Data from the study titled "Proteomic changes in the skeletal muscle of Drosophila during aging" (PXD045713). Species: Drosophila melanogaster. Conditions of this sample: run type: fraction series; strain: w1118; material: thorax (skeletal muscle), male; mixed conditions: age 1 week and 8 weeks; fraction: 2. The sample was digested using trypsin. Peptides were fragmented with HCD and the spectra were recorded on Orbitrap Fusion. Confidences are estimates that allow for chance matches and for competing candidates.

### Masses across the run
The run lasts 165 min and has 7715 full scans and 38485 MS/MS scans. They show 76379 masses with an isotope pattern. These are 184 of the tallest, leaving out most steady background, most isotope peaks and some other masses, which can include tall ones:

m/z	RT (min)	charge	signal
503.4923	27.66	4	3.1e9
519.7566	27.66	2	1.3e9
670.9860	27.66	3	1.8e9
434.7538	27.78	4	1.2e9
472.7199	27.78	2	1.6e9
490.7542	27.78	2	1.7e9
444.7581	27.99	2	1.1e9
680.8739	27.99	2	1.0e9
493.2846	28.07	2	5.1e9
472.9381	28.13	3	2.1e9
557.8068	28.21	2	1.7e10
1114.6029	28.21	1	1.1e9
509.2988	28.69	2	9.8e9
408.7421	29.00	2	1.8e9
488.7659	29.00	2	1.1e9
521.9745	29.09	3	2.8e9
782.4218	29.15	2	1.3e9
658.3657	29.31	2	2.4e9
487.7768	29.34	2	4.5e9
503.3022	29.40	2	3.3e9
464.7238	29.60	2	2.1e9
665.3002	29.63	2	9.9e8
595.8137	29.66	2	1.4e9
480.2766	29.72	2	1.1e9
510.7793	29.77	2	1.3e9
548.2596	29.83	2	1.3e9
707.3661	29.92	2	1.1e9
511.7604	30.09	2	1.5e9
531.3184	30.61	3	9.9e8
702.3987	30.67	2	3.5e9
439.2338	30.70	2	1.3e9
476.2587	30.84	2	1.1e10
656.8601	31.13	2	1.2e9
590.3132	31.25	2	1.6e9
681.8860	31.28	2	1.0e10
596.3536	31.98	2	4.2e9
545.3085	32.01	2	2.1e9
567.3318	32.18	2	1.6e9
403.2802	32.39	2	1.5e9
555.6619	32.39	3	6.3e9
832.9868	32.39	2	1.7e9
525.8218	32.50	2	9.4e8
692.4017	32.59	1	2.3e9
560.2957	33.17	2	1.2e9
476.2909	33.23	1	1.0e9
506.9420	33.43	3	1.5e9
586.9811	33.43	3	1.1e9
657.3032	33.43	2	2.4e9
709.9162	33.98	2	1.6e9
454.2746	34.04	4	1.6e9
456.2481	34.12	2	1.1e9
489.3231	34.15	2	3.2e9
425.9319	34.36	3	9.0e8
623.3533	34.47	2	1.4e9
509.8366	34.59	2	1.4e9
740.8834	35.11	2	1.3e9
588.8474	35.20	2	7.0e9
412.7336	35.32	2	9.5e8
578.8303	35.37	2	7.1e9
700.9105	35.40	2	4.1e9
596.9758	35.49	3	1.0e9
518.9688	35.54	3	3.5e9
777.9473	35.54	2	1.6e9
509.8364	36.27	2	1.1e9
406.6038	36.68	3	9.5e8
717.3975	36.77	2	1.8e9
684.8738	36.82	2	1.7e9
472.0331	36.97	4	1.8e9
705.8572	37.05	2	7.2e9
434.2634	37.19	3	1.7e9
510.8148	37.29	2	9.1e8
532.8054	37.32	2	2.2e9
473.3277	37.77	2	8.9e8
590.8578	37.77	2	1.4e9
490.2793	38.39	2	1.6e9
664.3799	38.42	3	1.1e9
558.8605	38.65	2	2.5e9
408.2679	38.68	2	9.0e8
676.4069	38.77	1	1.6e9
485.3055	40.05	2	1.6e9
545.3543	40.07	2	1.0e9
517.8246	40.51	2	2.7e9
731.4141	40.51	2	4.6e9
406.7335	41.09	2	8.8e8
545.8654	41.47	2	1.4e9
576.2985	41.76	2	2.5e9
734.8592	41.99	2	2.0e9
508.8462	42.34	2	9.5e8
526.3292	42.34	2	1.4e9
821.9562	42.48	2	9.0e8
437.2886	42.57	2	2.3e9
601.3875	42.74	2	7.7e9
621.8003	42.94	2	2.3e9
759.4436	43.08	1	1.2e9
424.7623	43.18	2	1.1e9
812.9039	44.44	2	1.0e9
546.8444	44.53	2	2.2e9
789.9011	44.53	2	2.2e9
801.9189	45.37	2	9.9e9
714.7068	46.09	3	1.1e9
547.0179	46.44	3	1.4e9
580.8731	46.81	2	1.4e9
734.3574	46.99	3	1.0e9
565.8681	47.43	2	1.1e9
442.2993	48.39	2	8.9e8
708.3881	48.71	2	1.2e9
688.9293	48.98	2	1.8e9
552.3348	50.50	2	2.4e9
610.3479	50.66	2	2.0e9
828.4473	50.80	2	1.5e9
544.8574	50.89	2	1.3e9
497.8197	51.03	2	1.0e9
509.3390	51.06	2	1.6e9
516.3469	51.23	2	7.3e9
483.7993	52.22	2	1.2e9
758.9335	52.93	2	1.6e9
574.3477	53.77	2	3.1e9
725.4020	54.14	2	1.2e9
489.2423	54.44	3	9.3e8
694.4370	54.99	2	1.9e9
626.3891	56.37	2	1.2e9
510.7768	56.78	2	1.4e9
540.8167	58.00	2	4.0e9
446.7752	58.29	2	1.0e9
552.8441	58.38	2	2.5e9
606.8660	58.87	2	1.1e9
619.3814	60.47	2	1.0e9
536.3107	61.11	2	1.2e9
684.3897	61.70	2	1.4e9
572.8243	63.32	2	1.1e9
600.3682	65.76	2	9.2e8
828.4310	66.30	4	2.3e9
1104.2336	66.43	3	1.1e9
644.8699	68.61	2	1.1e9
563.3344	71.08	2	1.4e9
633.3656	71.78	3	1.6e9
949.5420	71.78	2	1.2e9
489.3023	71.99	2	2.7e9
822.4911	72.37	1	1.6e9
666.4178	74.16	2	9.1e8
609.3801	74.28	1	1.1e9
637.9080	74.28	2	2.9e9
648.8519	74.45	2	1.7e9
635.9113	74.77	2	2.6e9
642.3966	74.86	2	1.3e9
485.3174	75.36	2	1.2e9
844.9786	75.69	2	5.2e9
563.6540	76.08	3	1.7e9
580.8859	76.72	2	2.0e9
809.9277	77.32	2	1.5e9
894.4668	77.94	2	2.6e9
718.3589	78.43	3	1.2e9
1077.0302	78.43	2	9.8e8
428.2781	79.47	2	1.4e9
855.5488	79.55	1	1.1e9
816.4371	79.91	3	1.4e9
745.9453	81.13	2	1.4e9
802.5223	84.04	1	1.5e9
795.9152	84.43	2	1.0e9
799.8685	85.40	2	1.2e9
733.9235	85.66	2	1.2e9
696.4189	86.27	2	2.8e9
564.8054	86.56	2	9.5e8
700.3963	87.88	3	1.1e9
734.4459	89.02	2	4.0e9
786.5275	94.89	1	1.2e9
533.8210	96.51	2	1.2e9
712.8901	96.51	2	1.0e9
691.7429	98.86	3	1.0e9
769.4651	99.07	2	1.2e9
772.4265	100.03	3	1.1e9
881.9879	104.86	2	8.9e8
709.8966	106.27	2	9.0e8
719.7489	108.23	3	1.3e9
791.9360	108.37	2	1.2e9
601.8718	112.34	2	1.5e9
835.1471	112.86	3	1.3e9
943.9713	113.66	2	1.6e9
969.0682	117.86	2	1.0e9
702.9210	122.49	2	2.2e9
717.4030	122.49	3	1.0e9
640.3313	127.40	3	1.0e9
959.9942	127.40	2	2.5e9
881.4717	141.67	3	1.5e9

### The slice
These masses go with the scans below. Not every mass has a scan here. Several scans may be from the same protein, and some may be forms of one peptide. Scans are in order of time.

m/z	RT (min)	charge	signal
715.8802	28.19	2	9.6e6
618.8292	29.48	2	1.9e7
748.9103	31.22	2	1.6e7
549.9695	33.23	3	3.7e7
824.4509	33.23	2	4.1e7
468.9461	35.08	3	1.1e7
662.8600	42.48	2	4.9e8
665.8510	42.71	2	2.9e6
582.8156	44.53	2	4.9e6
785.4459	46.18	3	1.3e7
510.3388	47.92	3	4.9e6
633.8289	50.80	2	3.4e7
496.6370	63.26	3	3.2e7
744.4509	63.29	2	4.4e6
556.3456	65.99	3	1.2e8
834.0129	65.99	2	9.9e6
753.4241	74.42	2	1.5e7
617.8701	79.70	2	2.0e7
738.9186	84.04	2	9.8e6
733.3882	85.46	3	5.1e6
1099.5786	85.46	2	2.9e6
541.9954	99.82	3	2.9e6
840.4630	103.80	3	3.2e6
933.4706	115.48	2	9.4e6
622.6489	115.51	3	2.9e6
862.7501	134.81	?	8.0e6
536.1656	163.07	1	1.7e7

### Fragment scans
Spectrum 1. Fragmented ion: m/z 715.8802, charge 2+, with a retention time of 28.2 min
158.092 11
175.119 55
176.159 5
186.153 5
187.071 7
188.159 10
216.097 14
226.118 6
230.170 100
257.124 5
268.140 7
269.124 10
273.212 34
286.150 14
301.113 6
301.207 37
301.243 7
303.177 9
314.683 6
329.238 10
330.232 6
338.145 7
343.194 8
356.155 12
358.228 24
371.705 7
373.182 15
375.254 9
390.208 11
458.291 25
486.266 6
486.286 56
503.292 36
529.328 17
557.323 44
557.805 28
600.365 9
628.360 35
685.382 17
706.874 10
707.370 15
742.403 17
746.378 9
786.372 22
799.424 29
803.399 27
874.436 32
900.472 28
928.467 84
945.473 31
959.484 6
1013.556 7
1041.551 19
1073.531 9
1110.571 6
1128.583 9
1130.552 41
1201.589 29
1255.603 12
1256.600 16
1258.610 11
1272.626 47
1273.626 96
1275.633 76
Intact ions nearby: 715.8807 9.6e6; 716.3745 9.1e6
Peak identities:
ion	m/z
y1	175.119
y2	303.177
y3	390.208
y4	503.292
y7	746.378
y8	803.399
y9	874.436
y10	945.473
y11	1073.531
y12	1130.552
b1	301.207
b2	358.228
b3	486.286
b4	557.323
b5	628.360
b6	685.382
b7	742.403
b8	799.424
b9	928.467
b10	1041.551
b11	1128.583
y1-NH3	158.092
y2-NH3	286.150
y3-NH3	373.182
y4-NH3	486.266
y8-NH3	786.372
b11-H2O	1110.571
a1	273.212
a2	330.232
a3	458.291
a4	529.328
a5	600.365
a9	900.472
a10	1013.556
parent-H2O++	706.874
parent-NH3++	707.370
int(GE)	187.071
int(SQ)	216.097
int(GQA)	257.124
int(GGGE)	301.113
tag ion	230.170
Assignment: [+229.1629]-AGQAAGGGELSQR
Assignment confidence: very high
Protein: Dymeclin (CG8230, Q7KNA0)

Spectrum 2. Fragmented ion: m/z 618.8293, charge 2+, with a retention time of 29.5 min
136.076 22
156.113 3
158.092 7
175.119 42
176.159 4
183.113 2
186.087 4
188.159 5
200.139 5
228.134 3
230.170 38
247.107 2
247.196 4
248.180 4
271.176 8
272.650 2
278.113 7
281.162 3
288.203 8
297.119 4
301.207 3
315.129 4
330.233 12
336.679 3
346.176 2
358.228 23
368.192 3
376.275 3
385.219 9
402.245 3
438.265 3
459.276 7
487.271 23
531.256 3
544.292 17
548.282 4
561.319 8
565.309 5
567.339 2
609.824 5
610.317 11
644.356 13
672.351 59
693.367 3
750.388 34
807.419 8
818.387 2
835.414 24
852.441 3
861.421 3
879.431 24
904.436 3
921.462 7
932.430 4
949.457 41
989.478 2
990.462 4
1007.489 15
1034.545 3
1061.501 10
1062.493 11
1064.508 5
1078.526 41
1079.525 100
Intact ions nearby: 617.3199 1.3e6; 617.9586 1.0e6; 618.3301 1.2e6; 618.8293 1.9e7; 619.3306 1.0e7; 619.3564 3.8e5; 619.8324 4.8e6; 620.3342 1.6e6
Peak identities:
ion	m/z
y1	175.119
y2	288.203
y3	402.245
y4	565.309
y5	693.367
y6	750.388
y7	879.431
b1	358.228
b2	487.271
b3	544.292
b4	672.351
b5	835.414
b6	949.457
y1-NH3	158.092
y2-NH3	271.176
y3-NH3	385.219
y4-NH3	548.282
y7-H2O	861.421
b5-NH3	818.387
b6-NH3	932.430
a1	330.233
a2	459.276
a4	644.356
a5	807.419
a6	921.462
parent-H2O++	609.824
parent-NH3++	610.317
int(GQ)	186.087
int(NI-CO)	200.139
int(NI)	228.134
int(YN)	278.113
int(EGQ-H2O)	297.119
int(EGQ)	315.129
Y immonium	136.076
tag ion	230.170
Assignment: [+229.1629]-QEGQYNIR
Assignment confidence: very high
Protein: FI23988p1 (Dmel\CG13082, Q9VIU3)

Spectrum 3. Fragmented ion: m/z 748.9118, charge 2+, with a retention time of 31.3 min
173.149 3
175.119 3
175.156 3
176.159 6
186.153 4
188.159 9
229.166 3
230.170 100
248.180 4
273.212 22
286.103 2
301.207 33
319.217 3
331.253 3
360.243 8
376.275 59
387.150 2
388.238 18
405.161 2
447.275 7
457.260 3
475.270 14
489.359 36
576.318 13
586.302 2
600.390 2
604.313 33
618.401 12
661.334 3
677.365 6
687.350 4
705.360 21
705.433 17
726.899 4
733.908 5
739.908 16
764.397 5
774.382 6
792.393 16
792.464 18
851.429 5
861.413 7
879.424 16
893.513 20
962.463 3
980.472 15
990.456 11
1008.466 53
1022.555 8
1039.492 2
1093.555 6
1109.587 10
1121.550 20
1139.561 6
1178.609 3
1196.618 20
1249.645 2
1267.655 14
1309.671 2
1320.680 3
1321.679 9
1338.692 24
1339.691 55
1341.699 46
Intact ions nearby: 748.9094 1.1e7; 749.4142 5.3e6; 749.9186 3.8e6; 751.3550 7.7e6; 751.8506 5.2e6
Peak identities:
ion	m/z
y1	376.275
y2	489.359
y3	618.401
y4	705.433
y5	792.464
y6	893.513
y7	1022.555
y8	1109.587
y9	1196.618
b1	301.207
b2	388.238
b3	475.270
b4	604.313
b5	705.360
b6	792.393
b7	879.424
b8	1008.466
b9	1121.550
y3-H2O	600.390
y9-H2O	1178.609
b3-H2O	457.260
b4-H2O	586.302
b5-H2O	687.350
b6-H2O	774.382
b7-H2O	861.413
b8-H2O	990.456
a1	273.212
a2	360.243
a3	447.275
a4	576.318
a5	677.365
a6	764.397
a7	851.429
a8	980.472
a9	1093.555
parent-H2O++	739.908
int(SSET)	405.161
tag ion	230.170
Assignment: [+229.1629]-ASSETSSEIK[+229.1629]
Assignment confidence: very high
Protein: Histone deacetylase HDAC1 (HDAC1, Q94517)

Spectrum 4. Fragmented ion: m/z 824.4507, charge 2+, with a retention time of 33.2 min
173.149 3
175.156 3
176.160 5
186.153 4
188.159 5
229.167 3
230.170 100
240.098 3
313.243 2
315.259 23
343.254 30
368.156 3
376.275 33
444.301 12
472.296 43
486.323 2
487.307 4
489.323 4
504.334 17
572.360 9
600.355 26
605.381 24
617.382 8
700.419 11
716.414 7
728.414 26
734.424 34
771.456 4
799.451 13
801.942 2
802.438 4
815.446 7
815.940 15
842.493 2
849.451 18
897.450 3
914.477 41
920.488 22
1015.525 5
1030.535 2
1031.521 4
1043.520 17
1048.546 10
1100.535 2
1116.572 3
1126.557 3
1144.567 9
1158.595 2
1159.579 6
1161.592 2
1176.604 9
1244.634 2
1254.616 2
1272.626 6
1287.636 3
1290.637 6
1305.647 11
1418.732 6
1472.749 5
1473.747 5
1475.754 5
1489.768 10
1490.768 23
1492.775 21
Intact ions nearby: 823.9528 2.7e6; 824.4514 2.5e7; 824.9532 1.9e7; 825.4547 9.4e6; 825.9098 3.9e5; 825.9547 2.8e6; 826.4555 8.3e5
Peak identities:
ion	m/z
y1	376.275
y2	504.334
y3	605.381
y4	734.424
y5	849.451
y6	920.488
y7	1048.546
y8	1176.604
y9	1305.647
b1	343.254
b2	472.296
b3	600.355
b4	728.414
b5	799.451
b6	914.477
b7	1043.520
b8	1144.567
b9	1272.626
y2-H2O	486.323
y2-NH3	487.307
y4-H2O	716.414
y7-H2O	1030.535
y7-NH3	1031.521
y8-H2O	1158.595
y8-NH3	1159.579
y9-H2O	1287.636
b6-NH3	897.450
b8-H2O	1126.557
b9-H2O	1254.616
a1	315.259
a2	444.301
a3	572.360
a4	700.419
a5	771.456
a7	1015.525
a8	1116.572
a9	1244.634
parent-H2O++	815.446
parent-NH3++	815.940
tag ion	230.170
Assignment: [+229.1629]-LEQQADETQK[+229.1629]
Assignment confidence: very high
Protein: CDK5RAP3 protein homolog (CG30291, Q95SK3)

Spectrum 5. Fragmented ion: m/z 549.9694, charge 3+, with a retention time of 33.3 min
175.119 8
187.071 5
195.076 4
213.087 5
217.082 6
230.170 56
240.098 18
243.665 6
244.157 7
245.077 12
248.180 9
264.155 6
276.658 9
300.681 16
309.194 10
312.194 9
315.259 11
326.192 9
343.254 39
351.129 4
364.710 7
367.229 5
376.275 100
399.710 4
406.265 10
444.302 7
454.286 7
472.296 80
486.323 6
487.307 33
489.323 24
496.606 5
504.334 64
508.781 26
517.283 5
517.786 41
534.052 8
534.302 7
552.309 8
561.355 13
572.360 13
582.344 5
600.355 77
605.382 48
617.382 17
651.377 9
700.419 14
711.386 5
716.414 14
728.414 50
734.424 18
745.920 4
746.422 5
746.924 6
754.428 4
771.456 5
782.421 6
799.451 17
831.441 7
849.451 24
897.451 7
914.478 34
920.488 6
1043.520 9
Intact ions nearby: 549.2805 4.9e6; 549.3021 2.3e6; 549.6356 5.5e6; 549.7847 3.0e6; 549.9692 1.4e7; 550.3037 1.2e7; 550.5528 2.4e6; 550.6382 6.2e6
The same neutral mass as scan 4, in a different charge state and at about the same time. Recurring here: scan 4's b6, b7, y1, y2, y3, y4, y5 and y6.
Peak identities:
ion	m/z
y1	376.275
y2	504.334
y3	605.382
y4	734.424
y5	849.451
y6	920.488
b1	343.254
b2	472.296
b3	600.355
b4	728.414
b5	799.451
b6	914.478
b7	1043.520
y2-H2O	486.323
y2-NH3	487.307
y2-NH3++	244.157
y4-H2O	716.414
y5-H2O	831.441
b2-H2O	454.286
b3-H2O	582.344
b4-NH3	711.386
b5-NH3	782.421
b6-NH3	897.451
a1	315.259
a2	444.302
a3	572.360
a4	700.419
a5	771.456
int(AD)	187.071
int(DE-CO)	217.082
int(DE)	245.077
tag ion	230.170
Assignment: [+229.1629]-LEQQADETQK[+229.1629]
Assignment confidence: very high
Protein: CDK5RAP3 protein homolog (CG30291, Q95SK3)

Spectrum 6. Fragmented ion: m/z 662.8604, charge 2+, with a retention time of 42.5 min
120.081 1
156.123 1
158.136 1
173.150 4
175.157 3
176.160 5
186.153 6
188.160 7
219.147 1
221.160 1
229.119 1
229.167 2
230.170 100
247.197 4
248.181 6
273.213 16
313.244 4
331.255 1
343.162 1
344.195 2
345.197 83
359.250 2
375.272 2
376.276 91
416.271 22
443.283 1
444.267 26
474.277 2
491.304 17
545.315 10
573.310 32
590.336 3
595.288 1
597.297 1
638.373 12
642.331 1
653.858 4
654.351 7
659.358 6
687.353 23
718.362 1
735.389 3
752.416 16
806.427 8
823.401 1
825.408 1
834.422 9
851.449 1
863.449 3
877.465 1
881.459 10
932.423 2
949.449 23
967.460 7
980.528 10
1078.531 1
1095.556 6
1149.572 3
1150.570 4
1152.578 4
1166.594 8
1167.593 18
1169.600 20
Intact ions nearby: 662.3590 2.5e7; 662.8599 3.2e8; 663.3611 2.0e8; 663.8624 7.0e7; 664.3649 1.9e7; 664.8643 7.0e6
Peak identities:
ion	m/z
y1	376.276
y2	491.304
y3	638.373
y4	752.416
y5	881.459
y6	980.528
b1	345.197
b2	444.267
b3	573.310
b4	687.353
b5	834.422
b6	949.449
y1-NH3	359.250
y2-NH3	474.277
y4-NH3	735.389
y5-H2O	863.449
b6-NH3	932.423
a2	416.271
a3	545.315
a4	659.358
a5	806.427
parent-H2O++	653.858
parent-NH3++	654.351
int(VE)	229.119
int(VEN)	343.162
F immonium	120.081
tag ion	230.170
Assignment: [+229.1629]-DVENFDK[+229.1629]
Assignment confidence: very high
Protein: FI19804p1 (CG10550-RB, I0E2K0)

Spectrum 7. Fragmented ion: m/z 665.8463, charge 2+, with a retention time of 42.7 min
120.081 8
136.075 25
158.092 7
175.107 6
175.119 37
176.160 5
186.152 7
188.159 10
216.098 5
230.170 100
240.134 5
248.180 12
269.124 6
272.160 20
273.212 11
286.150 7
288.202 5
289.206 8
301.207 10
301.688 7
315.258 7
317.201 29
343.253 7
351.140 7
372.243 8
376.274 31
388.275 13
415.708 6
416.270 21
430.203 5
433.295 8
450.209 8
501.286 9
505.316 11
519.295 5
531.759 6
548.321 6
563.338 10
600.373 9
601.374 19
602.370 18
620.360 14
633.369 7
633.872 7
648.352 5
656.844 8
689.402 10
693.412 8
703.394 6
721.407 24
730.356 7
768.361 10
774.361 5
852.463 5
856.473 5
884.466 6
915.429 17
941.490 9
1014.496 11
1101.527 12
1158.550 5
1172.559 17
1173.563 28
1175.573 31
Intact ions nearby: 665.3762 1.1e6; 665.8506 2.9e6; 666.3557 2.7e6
Peak identities:
ion	m/z
y1	175.119
y7	768.361
y8	915.429
y9	1014.496
b1	317.201
b2	416.270
b3	563.338
b4	620.360
b5	721.407
b6	884.466
b7	941.490
y1-NH3	158.092
y2-NH3	286.150
y4-NH3	430.203
b5-H2O	703.394
a1	289.206
a2	388.275
a5	693.412
a6	856.473
parent-H2O++	656.844
F immonium	120.081
Y immonium	136.075
tag ion	230.170
Assignment: [+229.1629]-SVFGTYGSQR
Assignment confidence: high
Protein: CDK5RAP3 protein homolog (CG30291, Q95SK3)

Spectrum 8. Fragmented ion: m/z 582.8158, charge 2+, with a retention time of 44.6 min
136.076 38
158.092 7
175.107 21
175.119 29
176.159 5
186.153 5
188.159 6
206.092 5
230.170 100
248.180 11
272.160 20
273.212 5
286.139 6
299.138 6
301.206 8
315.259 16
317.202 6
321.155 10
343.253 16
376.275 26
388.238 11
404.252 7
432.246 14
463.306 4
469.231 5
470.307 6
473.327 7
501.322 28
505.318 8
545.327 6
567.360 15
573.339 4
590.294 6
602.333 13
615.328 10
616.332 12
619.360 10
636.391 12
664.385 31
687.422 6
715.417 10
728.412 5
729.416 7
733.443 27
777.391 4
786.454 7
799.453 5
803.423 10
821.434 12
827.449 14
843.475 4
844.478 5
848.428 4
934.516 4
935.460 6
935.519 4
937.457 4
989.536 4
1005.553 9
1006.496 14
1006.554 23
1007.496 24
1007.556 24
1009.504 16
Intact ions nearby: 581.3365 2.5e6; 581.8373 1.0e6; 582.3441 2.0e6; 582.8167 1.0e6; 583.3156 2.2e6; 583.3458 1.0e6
Peak identities:
ion	m/z
y1	175.119
y5	777.391
y6	848.428
b1	317.202
b2	388.238
b3	501.322
b4	664.385
b5	827.449
y1-NH3	158.092
y2-NH3	321.155
a3	473.327
a4	636.391
a5	799.453
Y immonium	136.076
tag ion	230.170
Assignment: [+229.1629]-SALYYYR
Assignment confidence: very high
Protein: GH07340p (Dmel\CG7556, Q9VWL4)

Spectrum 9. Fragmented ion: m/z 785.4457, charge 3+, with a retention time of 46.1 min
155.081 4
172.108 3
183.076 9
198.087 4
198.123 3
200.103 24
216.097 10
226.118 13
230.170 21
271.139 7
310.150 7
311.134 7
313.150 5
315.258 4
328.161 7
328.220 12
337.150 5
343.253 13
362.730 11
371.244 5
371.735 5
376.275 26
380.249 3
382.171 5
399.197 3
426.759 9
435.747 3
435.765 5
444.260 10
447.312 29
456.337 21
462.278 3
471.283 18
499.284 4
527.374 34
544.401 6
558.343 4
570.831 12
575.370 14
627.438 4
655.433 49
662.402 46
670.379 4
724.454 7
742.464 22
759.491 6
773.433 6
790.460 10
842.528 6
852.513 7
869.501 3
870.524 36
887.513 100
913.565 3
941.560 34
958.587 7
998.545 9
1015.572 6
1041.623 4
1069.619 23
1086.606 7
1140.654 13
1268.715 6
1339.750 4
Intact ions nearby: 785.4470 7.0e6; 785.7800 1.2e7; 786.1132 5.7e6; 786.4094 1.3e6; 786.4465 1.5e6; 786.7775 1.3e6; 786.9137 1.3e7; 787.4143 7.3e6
Peak identities:
ion	m/z
y1	376.275
y2	447.312
y3	575.370
y4	662.402
y5	790.460
y6	887.513
y6++	444.260
y7	1015.572
y8	1086.606
b1	343.253
b2	456.337
b3	527.374
b4	655.433
b5	742.464
b6	870.524
b7	941.560
b8	1069.619
b9	1140.654
b10	1268.715
b11	1339.750
y3-NH3	558.343
y5-NH3	773.433
y6-H2O	869.501
y6-NH3++	435.747
y7-NH3	998.545
y7-H2O++	499.284
b5-H2O	724.454
b6-H2O	852.513
a1	315.258
a4	627.438
a6	842.528
a7	913.565
a8	1041.623
int(AQ-CO)	172.108
int(QS-H2O)	198.087
int(QP-CO)	198.123
int(AQ)	200.103
int(QS)	216.097
int(QP)	226.118
int(AQA)	271.139
int(PQS)	313.150
int(QAQ)	328.161
int(QAQA)	399.197
tag ion	230.170
Assignment: [+229.1629]-LLAQSQAQAQAQPQSQAK[+229.1629]
Assignment confidence: very high
Protein: LD35289p (Dmel\CG8003, Q9VTB0)

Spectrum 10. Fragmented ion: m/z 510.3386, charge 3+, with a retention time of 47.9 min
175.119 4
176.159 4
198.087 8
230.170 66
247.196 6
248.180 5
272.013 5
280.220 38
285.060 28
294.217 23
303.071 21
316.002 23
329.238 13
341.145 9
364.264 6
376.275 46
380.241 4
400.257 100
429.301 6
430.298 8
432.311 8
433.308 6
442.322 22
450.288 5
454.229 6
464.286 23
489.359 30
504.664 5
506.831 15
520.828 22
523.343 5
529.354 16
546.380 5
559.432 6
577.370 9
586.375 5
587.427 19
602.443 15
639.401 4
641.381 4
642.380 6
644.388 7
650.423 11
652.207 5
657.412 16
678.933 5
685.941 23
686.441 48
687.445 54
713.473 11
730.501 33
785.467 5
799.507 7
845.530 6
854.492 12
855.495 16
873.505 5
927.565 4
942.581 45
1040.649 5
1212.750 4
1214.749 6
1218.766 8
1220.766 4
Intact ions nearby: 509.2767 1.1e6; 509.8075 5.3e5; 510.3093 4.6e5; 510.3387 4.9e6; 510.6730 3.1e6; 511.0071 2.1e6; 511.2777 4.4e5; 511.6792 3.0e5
Peak identities:
ion	m/z
y1	376.275
y2	489.359
y3	602.443
y6	942.581
b1	587.427
b1++	294.217
b4	927.565
b4++	464.286
b5	1040.649
b5++	520.828
b6++	577.370
a1	559.432
parent-NH3+++	504.664
int(QPD)	341.145
int(QPDI)	454.229
tag ion	230.170
Assignment: [+229.1629]-K[+229.1629]QPDILK[+229.1629]
Assignment confidence: moderate
Next best: [+229.1629]-K[+229.1629]PQDILK[+229.1629], very low
Protein: Dymeclin (CG8230, Q7KNA0), if the peptide is right

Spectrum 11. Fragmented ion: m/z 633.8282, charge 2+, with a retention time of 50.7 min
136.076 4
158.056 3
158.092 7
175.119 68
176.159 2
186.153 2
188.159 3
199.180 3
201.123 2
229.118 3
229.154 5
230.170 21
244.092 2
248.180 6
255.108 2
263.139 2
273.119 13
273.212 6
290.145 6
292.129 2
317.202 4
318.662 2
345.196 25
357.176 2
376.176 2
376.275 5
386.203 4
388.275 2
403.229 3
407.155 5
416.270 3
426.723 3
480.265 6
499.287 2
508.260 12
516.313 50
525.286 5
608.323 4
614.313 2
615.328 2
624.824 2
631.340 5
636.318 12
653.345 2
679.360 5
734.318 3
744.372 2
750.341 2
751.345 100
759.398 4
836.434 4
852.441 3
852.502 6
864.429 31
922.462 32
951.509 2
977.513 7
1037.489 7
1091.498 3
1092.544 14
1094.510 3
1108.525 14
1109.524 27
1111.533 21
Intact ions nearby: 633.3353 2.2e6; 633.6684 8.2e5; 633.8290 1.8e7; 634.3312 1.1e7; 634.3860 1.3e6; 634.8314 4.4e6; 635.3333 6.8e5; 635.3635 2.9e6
Peak identities:
ion	m/z
y1	175.119
y2	290.145
y3	403.229
y4	516.313
y5	631.340
y6	759.398
y7	922.462
b1	345.196
b2	508.260
b3	636.318
b4	751.345
b5	864.429
b6	977.513
b7	1092.544
y1-NH3	158.092
y2-NH3	273.119
y3-NH3	386.203
y4-NH3	499.287
y5-NH3	614.313
b4-NH3	734.318
a1	317.202
a2	480.265
a3	608.323
a5	836.434
parent-H2O++	624.824
int(DL-CO)	201.123
int(DL)	229.118
int(QD)	244.092
int(YQ)	292.129
int(QDL)	357.176
int(YQD)	407.155
Y immonium	136.076
tag ion	230.170
Assignment: [+229.1629]-DYQDLIDR
Assignment confidence: very high
Protein: Arginyl-tRNA--protein transferase 1 (Ate1, O96539)

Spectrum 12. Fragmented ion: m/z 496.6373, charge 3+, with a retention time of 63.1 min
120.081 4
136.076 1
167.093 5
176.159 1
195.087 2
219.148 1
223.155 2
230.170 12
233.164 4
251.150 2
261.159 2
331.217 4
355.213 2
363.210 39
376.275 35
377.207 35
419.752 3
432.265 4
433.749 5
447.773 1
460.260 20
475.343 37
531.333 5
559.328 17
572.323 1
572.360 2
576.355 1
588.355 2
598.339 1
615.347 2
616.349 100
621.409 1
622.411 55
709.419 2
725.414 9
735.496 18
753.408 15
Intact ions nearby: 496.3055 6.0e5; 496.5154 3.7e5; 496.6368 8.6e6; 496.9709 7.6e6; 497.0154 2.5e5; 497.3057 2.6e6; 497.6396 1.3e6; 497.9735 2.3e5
Peak identities:
ion	m/z
y1	376.275
y2	475.343
y3	622.411
y4	735.496
b1	331.217
b2	460.260
b3	559.328
b4	616.349
b5	753.408
b5++	377.207
b6++	433.749
b4-H2O	598.339
a2	432.265
a3	531.333
a4	588.355
a5	725.414
int(GH-CO)	167.093
int(GH)	195.087
int(HL-CO)	223.155
int(LF-CO)	233.164
int(HL)	251.150
int(LF)	261.159
F immonium	120.081
tag ion	230.170
Assignment: [+229.1629]-TEVGHLFVK[+229.1629]
Assignment confidence: very high
Protein: EG:152A3.5 protein (Fbgn0003116;pn protein) (pn, O18399)

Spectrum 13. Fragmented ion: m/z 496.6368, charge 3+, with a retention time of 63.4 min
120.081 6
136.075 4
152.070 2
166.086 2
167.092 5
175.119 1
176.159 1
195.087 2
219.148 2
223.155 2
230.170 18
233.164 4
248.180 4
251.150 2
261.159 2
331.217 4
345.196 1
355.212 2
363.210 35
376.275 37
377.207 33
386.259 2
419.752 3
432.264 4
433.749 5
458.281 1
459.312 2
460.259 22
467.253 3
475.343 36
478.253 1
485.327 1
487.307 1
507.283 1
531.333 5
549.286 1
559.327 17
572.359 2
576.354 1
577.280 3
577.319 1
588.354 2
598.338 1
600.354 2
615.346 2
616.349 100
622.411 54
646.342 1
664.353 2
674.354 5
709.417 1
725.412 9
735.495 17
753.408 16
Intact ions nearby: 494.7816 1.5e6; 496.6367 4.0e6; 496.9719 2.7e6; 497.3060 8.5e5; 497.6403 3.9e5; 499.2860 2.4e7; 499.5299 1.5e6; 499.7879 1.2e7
Same precursor as scan 12 and at about the same time. Recurring here: scan 12's b4, b5, b5++, b6++, y1, y2, y3 and y4.
Peak identities:
ion	m/z
y1	376.275
y2	475.343
y3	622.411
y4	735.495
b1	331.217
b2	460.259
b3	559.327
b4	616.349
b5	753.408
b5++	377.207
b6++	433.749
b7++	507.283
b4-H2O	598.338
a2	432.264
a3	531.333
a4	588.354
a5	725.412
int(GH-CO)	167.092
int(GH)	195.087
int(HL-CO)	223.155
int(LF-CO)	233.164
int(HL)	251.150
int(LF)	261.159
F immonium	120.081
tag ion	230.170
Assignment: [+229.1629]-TEVGHLFVK[+229.1629]
Assignment confidence: very high
Protein: EG:152A3.5 protein (Fbgn0003116;pn protein) (pn, O18399)

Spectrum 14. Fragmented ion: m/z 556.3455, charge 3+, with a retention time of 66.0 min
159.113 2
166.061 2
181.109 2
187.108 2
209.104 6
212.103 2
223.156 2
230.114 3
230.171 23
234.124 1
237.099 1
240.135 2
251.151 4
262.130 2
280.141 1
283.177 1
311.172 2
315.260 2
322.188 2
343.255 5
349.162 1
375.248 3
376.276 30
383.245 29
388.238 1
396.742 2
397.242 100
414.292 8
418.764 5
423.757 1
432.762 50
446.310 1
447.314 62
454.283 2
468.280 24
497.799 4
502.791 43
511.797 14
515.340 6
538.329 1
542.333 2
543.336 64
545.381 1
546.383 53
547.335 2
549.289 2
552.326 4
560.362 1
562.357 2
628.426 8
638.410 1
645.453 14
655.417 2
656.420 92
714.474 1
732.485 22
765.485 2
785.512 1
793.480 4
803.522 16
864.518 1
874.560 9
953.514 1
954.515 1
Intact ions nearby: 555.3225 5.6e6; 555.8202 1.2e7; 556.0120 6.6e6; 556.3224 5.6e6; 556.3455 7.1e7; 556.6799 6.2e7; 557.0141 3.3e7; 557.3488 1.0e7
Peak identities:
ion	m/z
y1	376.276
y2	447.314
y3	546.383
y4	645.453
y5	732.485
y6	803.522
y7	874.560
b1	343.255
b2	414.292
b3	543.336
b4	656.420
b5	793.480
b5++	397.242
b6	864.518
b6++	432.762
b7++	468.280
b8++	511.797
y4-NH3	628.426
y5-H2O	714.474
y6-H2O	785.512
y8-NH3++	497.799
b4-H2O	638.410
b5-H2O++	388.238
b6-H2O++	423.757
b8-H2O++	502.791
b9-H2O++	552.326
a1	315.260
a3	515.340
a5	765.485
int(SV-CO)	159.113
int(HA-CO)	181.109
int(SV)	187.108
int(HA)	209.104
int(AAS-H2O)	212.103
int(LH-CO)	223.156
int(AAS)	230.114
int(LH)	251.151
int(HAA)	280.141
int(LHA)	322.188
tag ion	230.171
Assignment: [+229.1629]-LAELHAASVVAK[+229.1629]
Assignment confidence: very high
Protein: FI19804p1 (CG10550-RB, I0E2K0)

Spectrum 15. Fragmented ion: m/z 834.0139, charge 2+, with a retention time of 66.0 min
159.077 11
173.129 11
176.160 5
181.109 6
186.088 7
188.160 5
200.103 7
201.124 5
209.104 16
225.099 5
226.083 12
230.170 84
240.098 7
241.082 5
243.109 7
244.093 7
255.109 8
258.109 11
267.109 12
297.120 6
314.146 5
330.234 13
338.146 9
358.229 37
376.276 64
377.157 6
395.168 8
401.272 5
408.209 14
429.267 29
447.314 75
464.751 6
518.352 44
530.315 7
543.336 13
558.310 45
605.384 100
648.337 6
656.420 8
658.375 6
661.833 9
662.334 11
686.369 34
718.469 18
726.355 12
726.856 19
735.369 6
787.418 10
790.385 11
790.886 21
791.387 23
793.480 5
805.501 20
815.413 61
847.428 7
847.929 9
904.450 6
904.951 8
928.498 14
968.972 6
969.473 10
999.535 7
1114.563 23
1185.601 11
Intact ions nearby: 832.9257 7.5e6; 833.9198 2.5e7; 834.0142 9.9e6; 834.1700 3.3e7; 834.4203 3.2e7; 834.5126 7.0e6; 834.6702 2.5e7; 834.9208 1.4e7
Same neutral mass as scan 14, in a different charge state and at about the same time. Recurring here: that scan's b3, b4, b5, y1 and y2.
Peak identities:
ion	m/z
y1	376.276
y2	447.314
b3	543.336
b4	656.420
b5	793.480
y7-NH3++	429.267
tag ion	230.170
Assignment: [+229.1629]-LAELHAASVVAK[+229.1629]
Assignment confidence: high
Protein: FI19804p1 (CG10550-RB, I0E2K0)

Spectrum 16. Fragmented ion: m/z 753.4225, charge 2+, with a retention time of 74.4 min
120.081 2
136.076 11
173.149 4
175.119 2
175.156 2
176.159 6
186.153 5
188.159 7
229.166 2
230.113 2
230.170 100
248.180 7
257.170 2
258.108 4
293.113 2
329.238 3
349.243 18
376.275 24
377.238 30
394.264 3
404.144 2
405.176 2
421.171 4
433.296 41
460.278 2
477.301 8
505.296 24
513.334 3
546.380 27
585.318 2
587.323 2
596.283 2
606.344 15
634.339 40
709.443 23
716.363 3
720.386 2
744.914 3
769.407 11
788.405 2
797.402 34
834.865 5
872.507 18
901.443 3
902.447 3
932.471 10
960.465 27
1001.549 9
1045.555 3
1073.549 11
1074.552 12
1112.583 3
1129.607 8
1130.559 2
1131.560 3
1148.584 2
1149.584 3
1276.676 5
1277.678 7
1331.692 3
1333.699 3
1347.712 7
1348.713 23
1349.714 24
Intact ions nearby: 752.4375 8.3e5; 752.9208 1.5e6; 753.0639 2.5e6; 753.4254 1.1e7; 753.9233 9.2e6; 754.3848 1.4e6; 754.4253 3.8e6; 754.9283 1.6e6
Peak identities:
ion	m/z
y1	376.275
y2	433.296
y3	546.380
y4	709.443
y5	872.507
y6	1001.549
y7	1129.607
b1	377.238
b2	505.296
b3	634.339
b4	797.402
b5	960.465
b6	1073.549
a1	349.243
a2	477.301
a3	606.344
a4	769.407
a5	932.471
a6	1045.555
parent-NH3++	744.914
int(QE-CO)	230.113
int(QE)	258.108
int(EY)	293.113
int(QEY)	421.171
F immonium	120.081
Y immonium	136.076
tag ion	230.170
b6 isotope	1074.552
Assignment: [+229.1629]-FQEYYLGK[+229.1629]
Assignment confidence: very high
Protein: Endoplasmic reticulum lectin 1 (Dmel\CG6766, Q9VKC7)

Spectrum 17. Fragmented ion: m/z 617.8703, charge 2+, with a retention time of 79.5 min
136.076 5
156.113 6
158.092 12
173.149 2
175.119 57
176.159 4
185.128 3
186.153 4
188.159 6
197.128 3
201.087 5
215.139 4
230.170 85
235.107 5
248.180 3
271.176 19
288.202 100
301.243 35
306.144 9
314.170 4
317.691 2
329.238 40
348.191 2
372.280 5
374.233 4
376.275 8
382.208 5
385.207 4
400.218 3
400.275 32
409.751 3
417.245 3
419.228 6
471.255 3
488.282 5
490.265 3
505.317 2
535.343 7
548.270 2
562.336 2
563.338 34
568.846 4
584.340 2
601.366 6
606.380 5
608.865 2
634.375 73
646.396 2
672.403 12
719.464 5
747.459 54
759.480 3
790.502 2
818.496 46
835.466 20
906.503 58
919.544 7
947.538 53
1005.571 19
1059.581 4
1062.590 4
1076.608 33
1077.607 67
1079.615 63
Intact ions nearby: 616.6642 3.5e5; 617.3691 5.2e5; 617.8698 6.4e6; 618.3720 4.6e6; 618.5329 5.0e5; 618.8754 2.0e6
Peak identities:
ion	m/z
y1	175.119
y2	288.202
y3	417.245
y4	488.282
y5	601.366
y6	672.403
y7	835.466
y8	906.503
b1	329.238
b2	400.275
b3	563.338
b4	634.375
b5	747.459
b6	818.496
b7	947.538
y1-NH3	158.092
y2-NH3	271.176
y3-NH3	400.218
y4-NH3	471.255
y5-NH3	584.340
a1	301.243
a2	372.280
a3	535.343
a4	606.380
a5	719.464
a6	790.502
a7	919.544
parent-H2O++	608.865
int(AL)	185.128
int(AE)	201.087
int(AY)	235.107
int(AYA)	306.144
int(LAE)	314.170
int(YAL)	348.191
int(ALAE)	385.207
int(AYAL)	419.228
Y immonium	136.076
tag ion	230.170
Assignment: [+229.1629]-VAYALAEIR
Assignment confidence: very high
Protein: Quaking related 58E-2, isoform A (qkr58E-2, Q9W254)

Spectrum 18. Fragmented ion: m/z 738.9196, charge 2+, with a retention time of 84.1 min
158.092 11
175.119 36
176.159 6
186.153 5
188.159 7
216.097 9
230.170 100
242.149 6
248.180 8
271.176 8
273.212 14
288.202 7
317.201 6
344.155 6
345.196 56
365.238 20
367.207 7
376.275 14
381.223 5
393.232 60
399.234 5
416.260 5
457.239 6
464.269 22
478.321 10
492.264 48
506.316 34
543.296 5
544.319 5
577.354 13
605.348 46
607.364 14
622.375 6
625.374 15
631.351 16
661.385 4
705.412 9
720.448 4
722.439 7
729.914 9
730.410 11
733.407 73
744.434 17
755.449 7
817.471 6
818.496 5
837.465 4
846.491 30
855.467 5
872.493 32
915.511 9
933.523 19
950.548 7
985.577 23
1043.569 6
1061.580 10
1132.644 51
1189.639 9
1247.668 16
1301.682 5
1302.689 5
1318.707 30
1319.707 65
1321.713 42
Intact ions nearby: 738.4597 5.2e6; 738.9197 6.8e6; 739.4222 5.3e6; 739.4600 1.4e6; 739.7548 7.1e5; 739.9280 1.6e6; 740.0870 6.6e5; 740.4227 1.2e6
Peak identities:
ion	m/z
y1	175.119
y2	288.202
y3	416.260
y4	544.319
y5	631.351
y6	744.434
y7	872.493
y8	985.577
y9	1132.644
b1	345.196
b2	492.264
b3	605.348
b4	733.407
b5	846.491
b6	933.523
b7	1061.580
b8	1189.639
y1-NH3	158.092
y2-NH3	271.176
y3-NH3	399.234
y7-NH3	855.467
b6-H2O	915.511
b7-H2O	1043.569
a1	317.201
a2	464.269
a3	577.354
a4	705.412
a5	818.496
parent-H2O++	729.914
parent-NH3++	730.410
int(SQ)	216.097
int(IQ)	242.149
int(SQQ)	344.155
int(QLSQ)	457.239
tag ion	230.170
Assignment: [+229.1629]-DFIQLSQQLR
Assignment confidence: very high
Protein: JIL-1 anchoring and stabilizing protein, isoform A (Jasper, Q9VAA9)

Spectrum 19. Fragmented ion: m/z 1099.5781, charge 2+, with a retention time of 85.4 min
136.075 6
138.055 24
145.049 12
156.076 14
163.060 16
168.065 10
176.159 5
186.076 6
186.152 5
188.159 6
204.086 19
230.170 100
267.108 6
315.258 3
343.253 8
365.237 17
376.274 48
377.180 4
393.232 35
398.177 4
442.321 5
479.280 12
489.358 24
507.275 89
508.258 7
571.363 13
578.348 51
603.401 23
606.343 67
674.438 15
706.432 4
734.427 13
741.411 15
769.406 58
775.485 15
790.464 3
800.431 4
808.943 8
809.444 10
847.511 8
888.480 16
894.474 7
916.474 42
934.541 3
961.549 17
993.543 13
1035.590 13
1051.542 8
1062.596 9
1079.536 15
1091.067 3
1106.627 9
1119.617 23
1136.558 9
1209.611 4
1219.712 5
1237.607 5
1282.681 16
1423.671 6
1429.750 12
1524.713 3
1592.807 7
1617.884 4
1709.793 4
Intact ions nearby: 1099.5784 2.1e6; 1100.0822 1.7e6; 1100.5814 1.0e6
Peak identities:
ion	m/z
y1	376.274
y2	489.358
y3	603.401
y4	674.438
y5	775.485
y7	961.549
y8	1062.596
y9	1119.617
y10	1282.681
y11	1429.750
y12	1592.807
b1	393.232
b2	507.275
b3	606.343
b4	769.406
b5	916.474
b6	1079.536
b7	1136.558
b8	1237.607
b10	1423.671
b11	1524.713
b13	1709.793
a1	365.237
a2	479.280
a3	578.348
a4	741.411
a5	888.480
a6	1051.542
a8	1209.611
parent-NH3++	1091.067
int(NVY)	377.180
Y immonium	136.075
tag ion	230.170
Assignment: [+229.1629]-YNVYFYGTGETANIK[+229.1629]
Assignment confidence: very high
Protein: JIL-1 anchoring and stabilizing protein, isoform A (Jasper, Q9VAA9)

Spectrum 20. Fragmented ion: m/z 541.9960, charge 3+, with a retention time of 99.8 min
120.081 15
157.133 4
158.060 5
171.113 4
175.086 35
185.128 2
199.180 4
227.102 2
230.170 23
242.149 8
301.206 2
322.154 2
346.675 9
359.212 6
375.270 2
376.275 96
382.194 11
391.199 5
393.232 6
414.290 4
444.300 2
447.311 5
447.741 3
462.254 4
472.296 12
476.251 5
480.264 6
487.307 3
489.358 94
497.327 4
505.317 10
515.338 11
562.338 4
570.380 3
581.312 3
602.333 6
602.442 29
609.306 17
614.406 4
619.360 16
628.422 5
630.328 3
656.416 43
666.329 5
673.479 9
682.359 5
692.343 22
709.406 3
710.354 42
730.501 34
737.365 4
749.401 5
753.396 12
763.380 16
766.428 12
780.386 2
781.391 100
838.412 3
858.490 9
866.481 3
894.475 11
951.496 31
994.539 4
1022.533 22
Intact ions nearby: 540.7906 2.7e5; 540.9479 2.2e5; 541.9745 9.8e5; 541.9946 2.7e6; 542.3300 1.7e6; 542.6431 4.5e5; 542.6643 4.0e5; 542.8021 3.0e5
Peak identities:
ion	m/z
y1	376.275
y2	489.358
y3	602.442
y4	673.479
y5	730.501
b1	393.232
b2	480.264
b3	609.306
b4	710.354
b5	781.391
b6	894.475
b7	951.496
b8	1022.533
b2-H2O	462.254
b4-H2O	692.343
b5-H2O	763.380
a3	581.312
a4	682.359
a5	753.396
a6	866.481
a8	994.539
int(AI-CO)	157.133
int(IG)	171.113
int(AI)	185.128
int(AIG)	242.149
tag ion	230.170
Assignment: [+229.1629]-YSETAIGALLK[+229.1629]
Assignment confidence: very high
Protein: C11.1, isoform A (c11.1, Q9W350)

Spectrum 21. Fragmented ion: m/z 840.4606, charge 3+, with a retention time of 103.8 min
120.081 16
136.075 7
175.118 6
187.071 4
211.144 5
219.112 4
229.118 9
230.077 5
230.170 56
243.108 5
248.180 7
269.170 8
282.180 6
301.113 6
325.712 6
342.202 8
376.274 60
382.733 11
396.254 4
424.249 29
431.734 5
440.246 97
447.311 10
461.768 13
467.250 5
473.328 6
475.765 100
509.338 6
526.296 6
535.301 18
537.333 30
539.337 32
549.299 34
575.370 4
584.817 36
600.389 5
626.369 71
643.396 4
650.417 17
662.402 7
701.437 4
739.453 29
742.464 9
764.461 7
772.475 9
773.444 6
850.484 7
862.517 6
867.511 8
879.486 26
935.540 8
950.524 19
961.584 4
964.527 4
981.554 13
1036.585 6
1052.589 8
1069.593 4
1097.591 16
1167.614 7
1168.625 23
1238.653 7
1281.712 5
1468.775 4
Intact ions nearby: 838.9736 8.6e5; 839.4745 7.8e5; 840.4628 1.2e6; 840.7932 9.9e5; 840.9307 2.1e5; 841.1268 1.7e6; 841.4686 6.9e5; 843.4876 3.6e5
Peak identities:
ion	m/z
y1	376.274
y2	539.337
y3	626.369
y4	739.453
y5	867.511
y6	981.554
y7	1052.589
y8	1167.614
y9	1238.653
b2	424.249
b3	537.333
b3++	269.170
b4	650.417
b4++	325.712
b5	764.461
b5++	382.733
b6	879.486
b6++	440.246
b7	950.524
b7++	475.765
b8	1097.591
b8++	549.299
b9	1168.625
b9++	584.817
b10	1281.712
y5-NH3	850.484
y6-NH3	964.527
b6-NH3++	431.734
b7-NH3++	467.250
a2	396.254
a3	509.338
a8	1069.593
int(DA)	187.071
int(AF)	219.112
int(ND)	230.077
int(NQ)	243.108
int(NDA)	301.113
F immonium	120.081
Y immonium	136.075
tag ion	230.170
Assignment: [+229.1629]-GHLLNDAFALADANQLSYK[+229.1629]
Assignment confidence: very high
Protein: Aminopeptidase (A9UNG9)

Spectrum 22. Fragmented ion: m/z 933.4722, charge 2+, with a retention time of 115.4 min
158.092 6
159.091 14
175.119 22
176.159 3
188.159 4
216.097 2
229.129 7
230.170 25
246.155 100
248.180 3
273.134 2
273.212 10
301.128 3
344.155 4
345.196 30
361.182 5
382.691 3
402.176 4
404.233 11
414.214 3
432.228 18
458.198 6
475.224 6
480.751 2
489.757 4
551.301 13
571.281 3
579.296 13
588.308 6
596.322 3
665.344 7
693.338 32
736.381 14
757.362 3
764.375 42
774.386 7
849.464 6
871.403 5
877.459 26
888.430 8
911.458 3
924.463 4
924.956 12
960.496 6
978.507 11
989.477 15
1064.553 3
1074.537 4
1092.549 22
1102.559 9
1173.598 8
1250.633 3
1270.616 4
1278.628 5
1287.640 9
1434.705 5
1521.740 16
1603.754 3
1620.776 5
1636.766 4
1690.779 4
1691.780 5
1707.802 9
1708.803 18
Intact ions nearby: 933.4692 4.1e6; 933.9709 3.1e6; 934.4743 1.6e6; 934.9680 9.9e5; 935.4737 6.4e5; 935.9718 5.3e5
Peak identities:
ion	m/z
y1	175.119
y2	246.155
y3	361.182
y4	475.224
y5	588.308
y6	774.386
y7	888.430
y8	989.477
y9	1102.559
y10	1173.598
y11	1287.640
y12	1434.705
y13	1521.740
b1	345.196
b2	432.228
b3	579.296
b4	693.338
b5	764.375
b6	877.459
b7	978.507
b8	1092.549
b9	1278.628
b12	1620.776
y1-NH3	158.092
y2-NH3	229.129
y3-NH3	344.155
y4-NH3	458.198
y5-NH3	571.281
y6-NH3	757.362
y7-NH3	871.403
y11-NH3	1270.616
b2-H2O	414.214
b7-H2O	960.496
b8-H2O	1074.537
b12-NH3	1603.754
a2	404.233
a3	551.301
a4	665.344
a5	736.381
a6	849.464
a8	1064.553
a9	1250.633
parent-H2O++	924.463
parent-NH3++	924.956
int(TN)	216.097
int(NW-CO)	273.134
int(NW)	301.128
int(TNW)	402.176
W immonium	159.091
tag ion	230.170
Assignment: [+229.1629]-DSFNALTNWLNDAR
Assignment confidence: very high
Protein: small monomeric GTPase (Rab4-RB, B5RJE3)

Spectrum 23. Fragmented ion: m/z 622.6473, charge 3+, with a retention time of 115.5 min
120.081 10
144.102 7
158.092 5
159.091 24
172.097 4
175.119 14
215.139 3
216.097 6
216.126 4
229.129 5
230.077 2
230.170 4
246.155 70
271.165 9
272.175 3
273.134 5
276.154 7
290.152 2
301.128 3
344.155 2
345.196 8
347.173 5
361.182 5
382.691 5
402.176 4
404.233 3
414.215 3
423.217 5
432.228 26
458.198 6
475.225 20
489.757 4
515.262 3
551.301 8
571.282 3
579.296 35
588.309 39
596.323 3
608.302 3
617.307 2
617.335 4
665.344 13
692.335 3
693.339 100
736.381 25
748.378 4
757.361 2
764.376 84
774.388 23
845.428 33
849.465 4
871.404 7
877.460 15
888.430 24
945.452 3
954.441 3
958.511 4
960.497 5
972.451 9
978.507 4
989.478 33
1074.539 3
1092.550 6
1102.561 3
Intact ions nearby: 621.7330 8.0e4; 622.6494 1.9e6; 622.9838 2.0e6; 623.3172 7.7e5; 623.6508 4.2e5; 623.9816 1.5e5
Same neutral mass as scan 22, at another charge and at about the same time. Shared peaks include that scan's y2, y3, y4, y5, y6, y7, y8 and y9.
Peak identities:
ion	m/z
y1	175.119
y2	246.155
y3	361.182
y4	475.225
y5	588.309
y6	774.388
y7	888.430
y8	989.478
y9	1102.561
b1	345.196
b2	432.228
b3	579.296
b4	693.339
b5	764.376
b6	877.460
b7	978.507
b8	1092.550
y1-NH3	158.092
y2-NH3	229.129
y3-NH3	344.155
y4-NH3	458.198
y5-NH3	571.282
y6-NH3	757.361
y7-NH3	871.404
y8-NH3	972.451
b2-H2O	414.215
b7-H2O	960.497
b8-H2O	1074.539
a2	404.233
a3	551.301
a4	665.344
a5	736.381
a6	849.465
int(LT)	215.139
int(TN)	216.097
int(ND)	230.077
int(NW-CO)	273.134
int(NW)	301.128
int(TNW)	402.176
int(LTNW)	515.262
F immonium	120.081
W immonium	159.091
tag ion	230.170
Assignment: [+229.1629]-DSFNALTNWLNDAR
Assignment confidence: very high
Protein: small monomeric GTPase (Rab4-RB, B5RJE3)

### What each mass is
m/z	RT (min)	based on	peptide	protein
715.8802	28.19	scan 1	[+229.1629]-AGQAAGGGELSQR	CG8230
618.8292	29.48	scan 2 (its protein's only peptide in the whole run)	[+229.1629]-QEGQYNIR	FI23988p1 (Q9VIU3) (rests on one peptide)
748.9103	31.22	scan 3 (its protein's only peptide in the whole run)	[+229.1629]-ASSETSSEIK[+229.1629]	HDAC1 (rests on one peptide)
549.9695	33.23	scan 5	[+229.1629]-LEQQADETQK[+229.1629]	CG30291
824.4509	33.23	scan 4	[+229.1629]-LEQQADETQK[+229.1629]	CG30291
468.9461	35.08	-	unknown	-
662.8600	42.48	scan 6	[+229.1629]-DVENFDK[+229.1629]	FI19804p1 (I0E2K0)
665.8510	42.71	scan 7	[+229.1629]-SVFGTYGSQR	CG30291
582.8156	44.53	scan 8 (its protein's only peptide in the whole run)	[+229.1629]-SALYYYR	GH07340p (Q9VWL4) (rests on one peptide)
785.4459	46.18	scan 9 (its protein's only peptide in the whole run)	[+229.1629]-LLAQSQAQAQAQPQSQAK[+229.1629]	LD35289p (Q9VTB0) (rests on one peptide)
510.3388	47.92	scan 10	[+229.1629]-K[+229.1629]QPDILK[+229.1629] (uncertain)	CG8230, if the peptide is right
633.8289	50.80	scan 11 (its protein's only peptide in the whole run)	[+229.1629]-DYQDLIDR	Ate1 (rests on one peptide)
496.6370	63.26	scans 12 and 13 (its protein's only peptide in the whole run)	[+229.1629]-TEVGHLFVK[+229.1629]	EG:152A3.5 protein (Fbgn0003116;pn protein) (O18399) (rests on one peptide)
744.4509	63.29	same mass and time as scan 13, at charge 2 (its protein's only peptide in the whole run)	[+229.1629]-TEVGHLFVK[+229.1629]	EG:152A3.5 protein (Fbgn0003116;pn protein) (O18399) (rests on one peptide)
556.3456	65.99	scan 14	[+229.1629]-LAELHAASVVAK[+229.1629]	FI19804p1 (I0E2K0)
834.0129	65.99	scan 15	[+229.1629]-LAELHAASVVAK[+229.1629]	FI19804p1 (I0E2K0)
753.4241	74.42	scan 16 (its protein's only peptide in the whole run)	[+229.1629]-FQEYYLGK[+229.1629]	Endoplasmic reticulum lectin 1 (Q9VKC7) (rests on one peptide)
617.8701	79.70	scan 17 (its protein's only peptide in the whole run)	[+229.1629]-VAYALAEIR	qkr58E-2 (rests on one peptide)
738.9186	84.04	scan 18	[+229.1629]-DFIQLSQQLR	Jasper
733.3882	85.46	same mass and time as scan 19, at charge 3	[+229.1629]-YNVYFYGTGETANIK[+229.1629]	Jasper
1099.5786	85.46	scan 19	[+229.1629]-YNVYFYGTGETANIK[+229.1629]	Jasper
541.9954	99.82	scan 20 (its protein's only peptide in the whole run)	[+229.1629]-YSETAIGALLK[+229.1629]	c11.1 (rests on one peptide)
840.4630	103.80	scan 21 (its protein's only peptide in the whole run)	[+229.1629]-GHLLNDAFALADANQLSYK[+229.1629]	Aminopeptidase (A9UNG9) (rests on one peptide)
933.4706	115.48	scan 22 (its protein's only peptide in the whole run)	[+229.1629]-DSFNALTNWLNDAR	Rab4-RB (rests on one peptide)
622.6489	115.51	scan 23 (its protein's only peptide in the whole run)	[+229.1629]-DSFNALTNWLNDAR	Rab4-RB (rests on one peptide)
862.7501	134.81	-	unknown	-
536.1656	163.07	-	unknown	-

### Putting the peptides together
- Scans 4, 5 and 7: 2 peptides of CDK5RAP3 protein homolog (CG30291, Q95SK3). These scans cover residues 83-92 and 135-144 of its 509 residues.
- Scans 6, 14 and 15: 2 peptides of FI19804p1 (CG10550-RB, I0E2K0). These scans cover residues 57-63 and 197-208 of its 447 residues.
- Scans 18 and 19: 2 peptides of JIL-1 anchoring and stabilizing protein, isoform A (Jasper, Q9VAA9). These scans cover residues 39-53 and 322-331 of its 475 residues.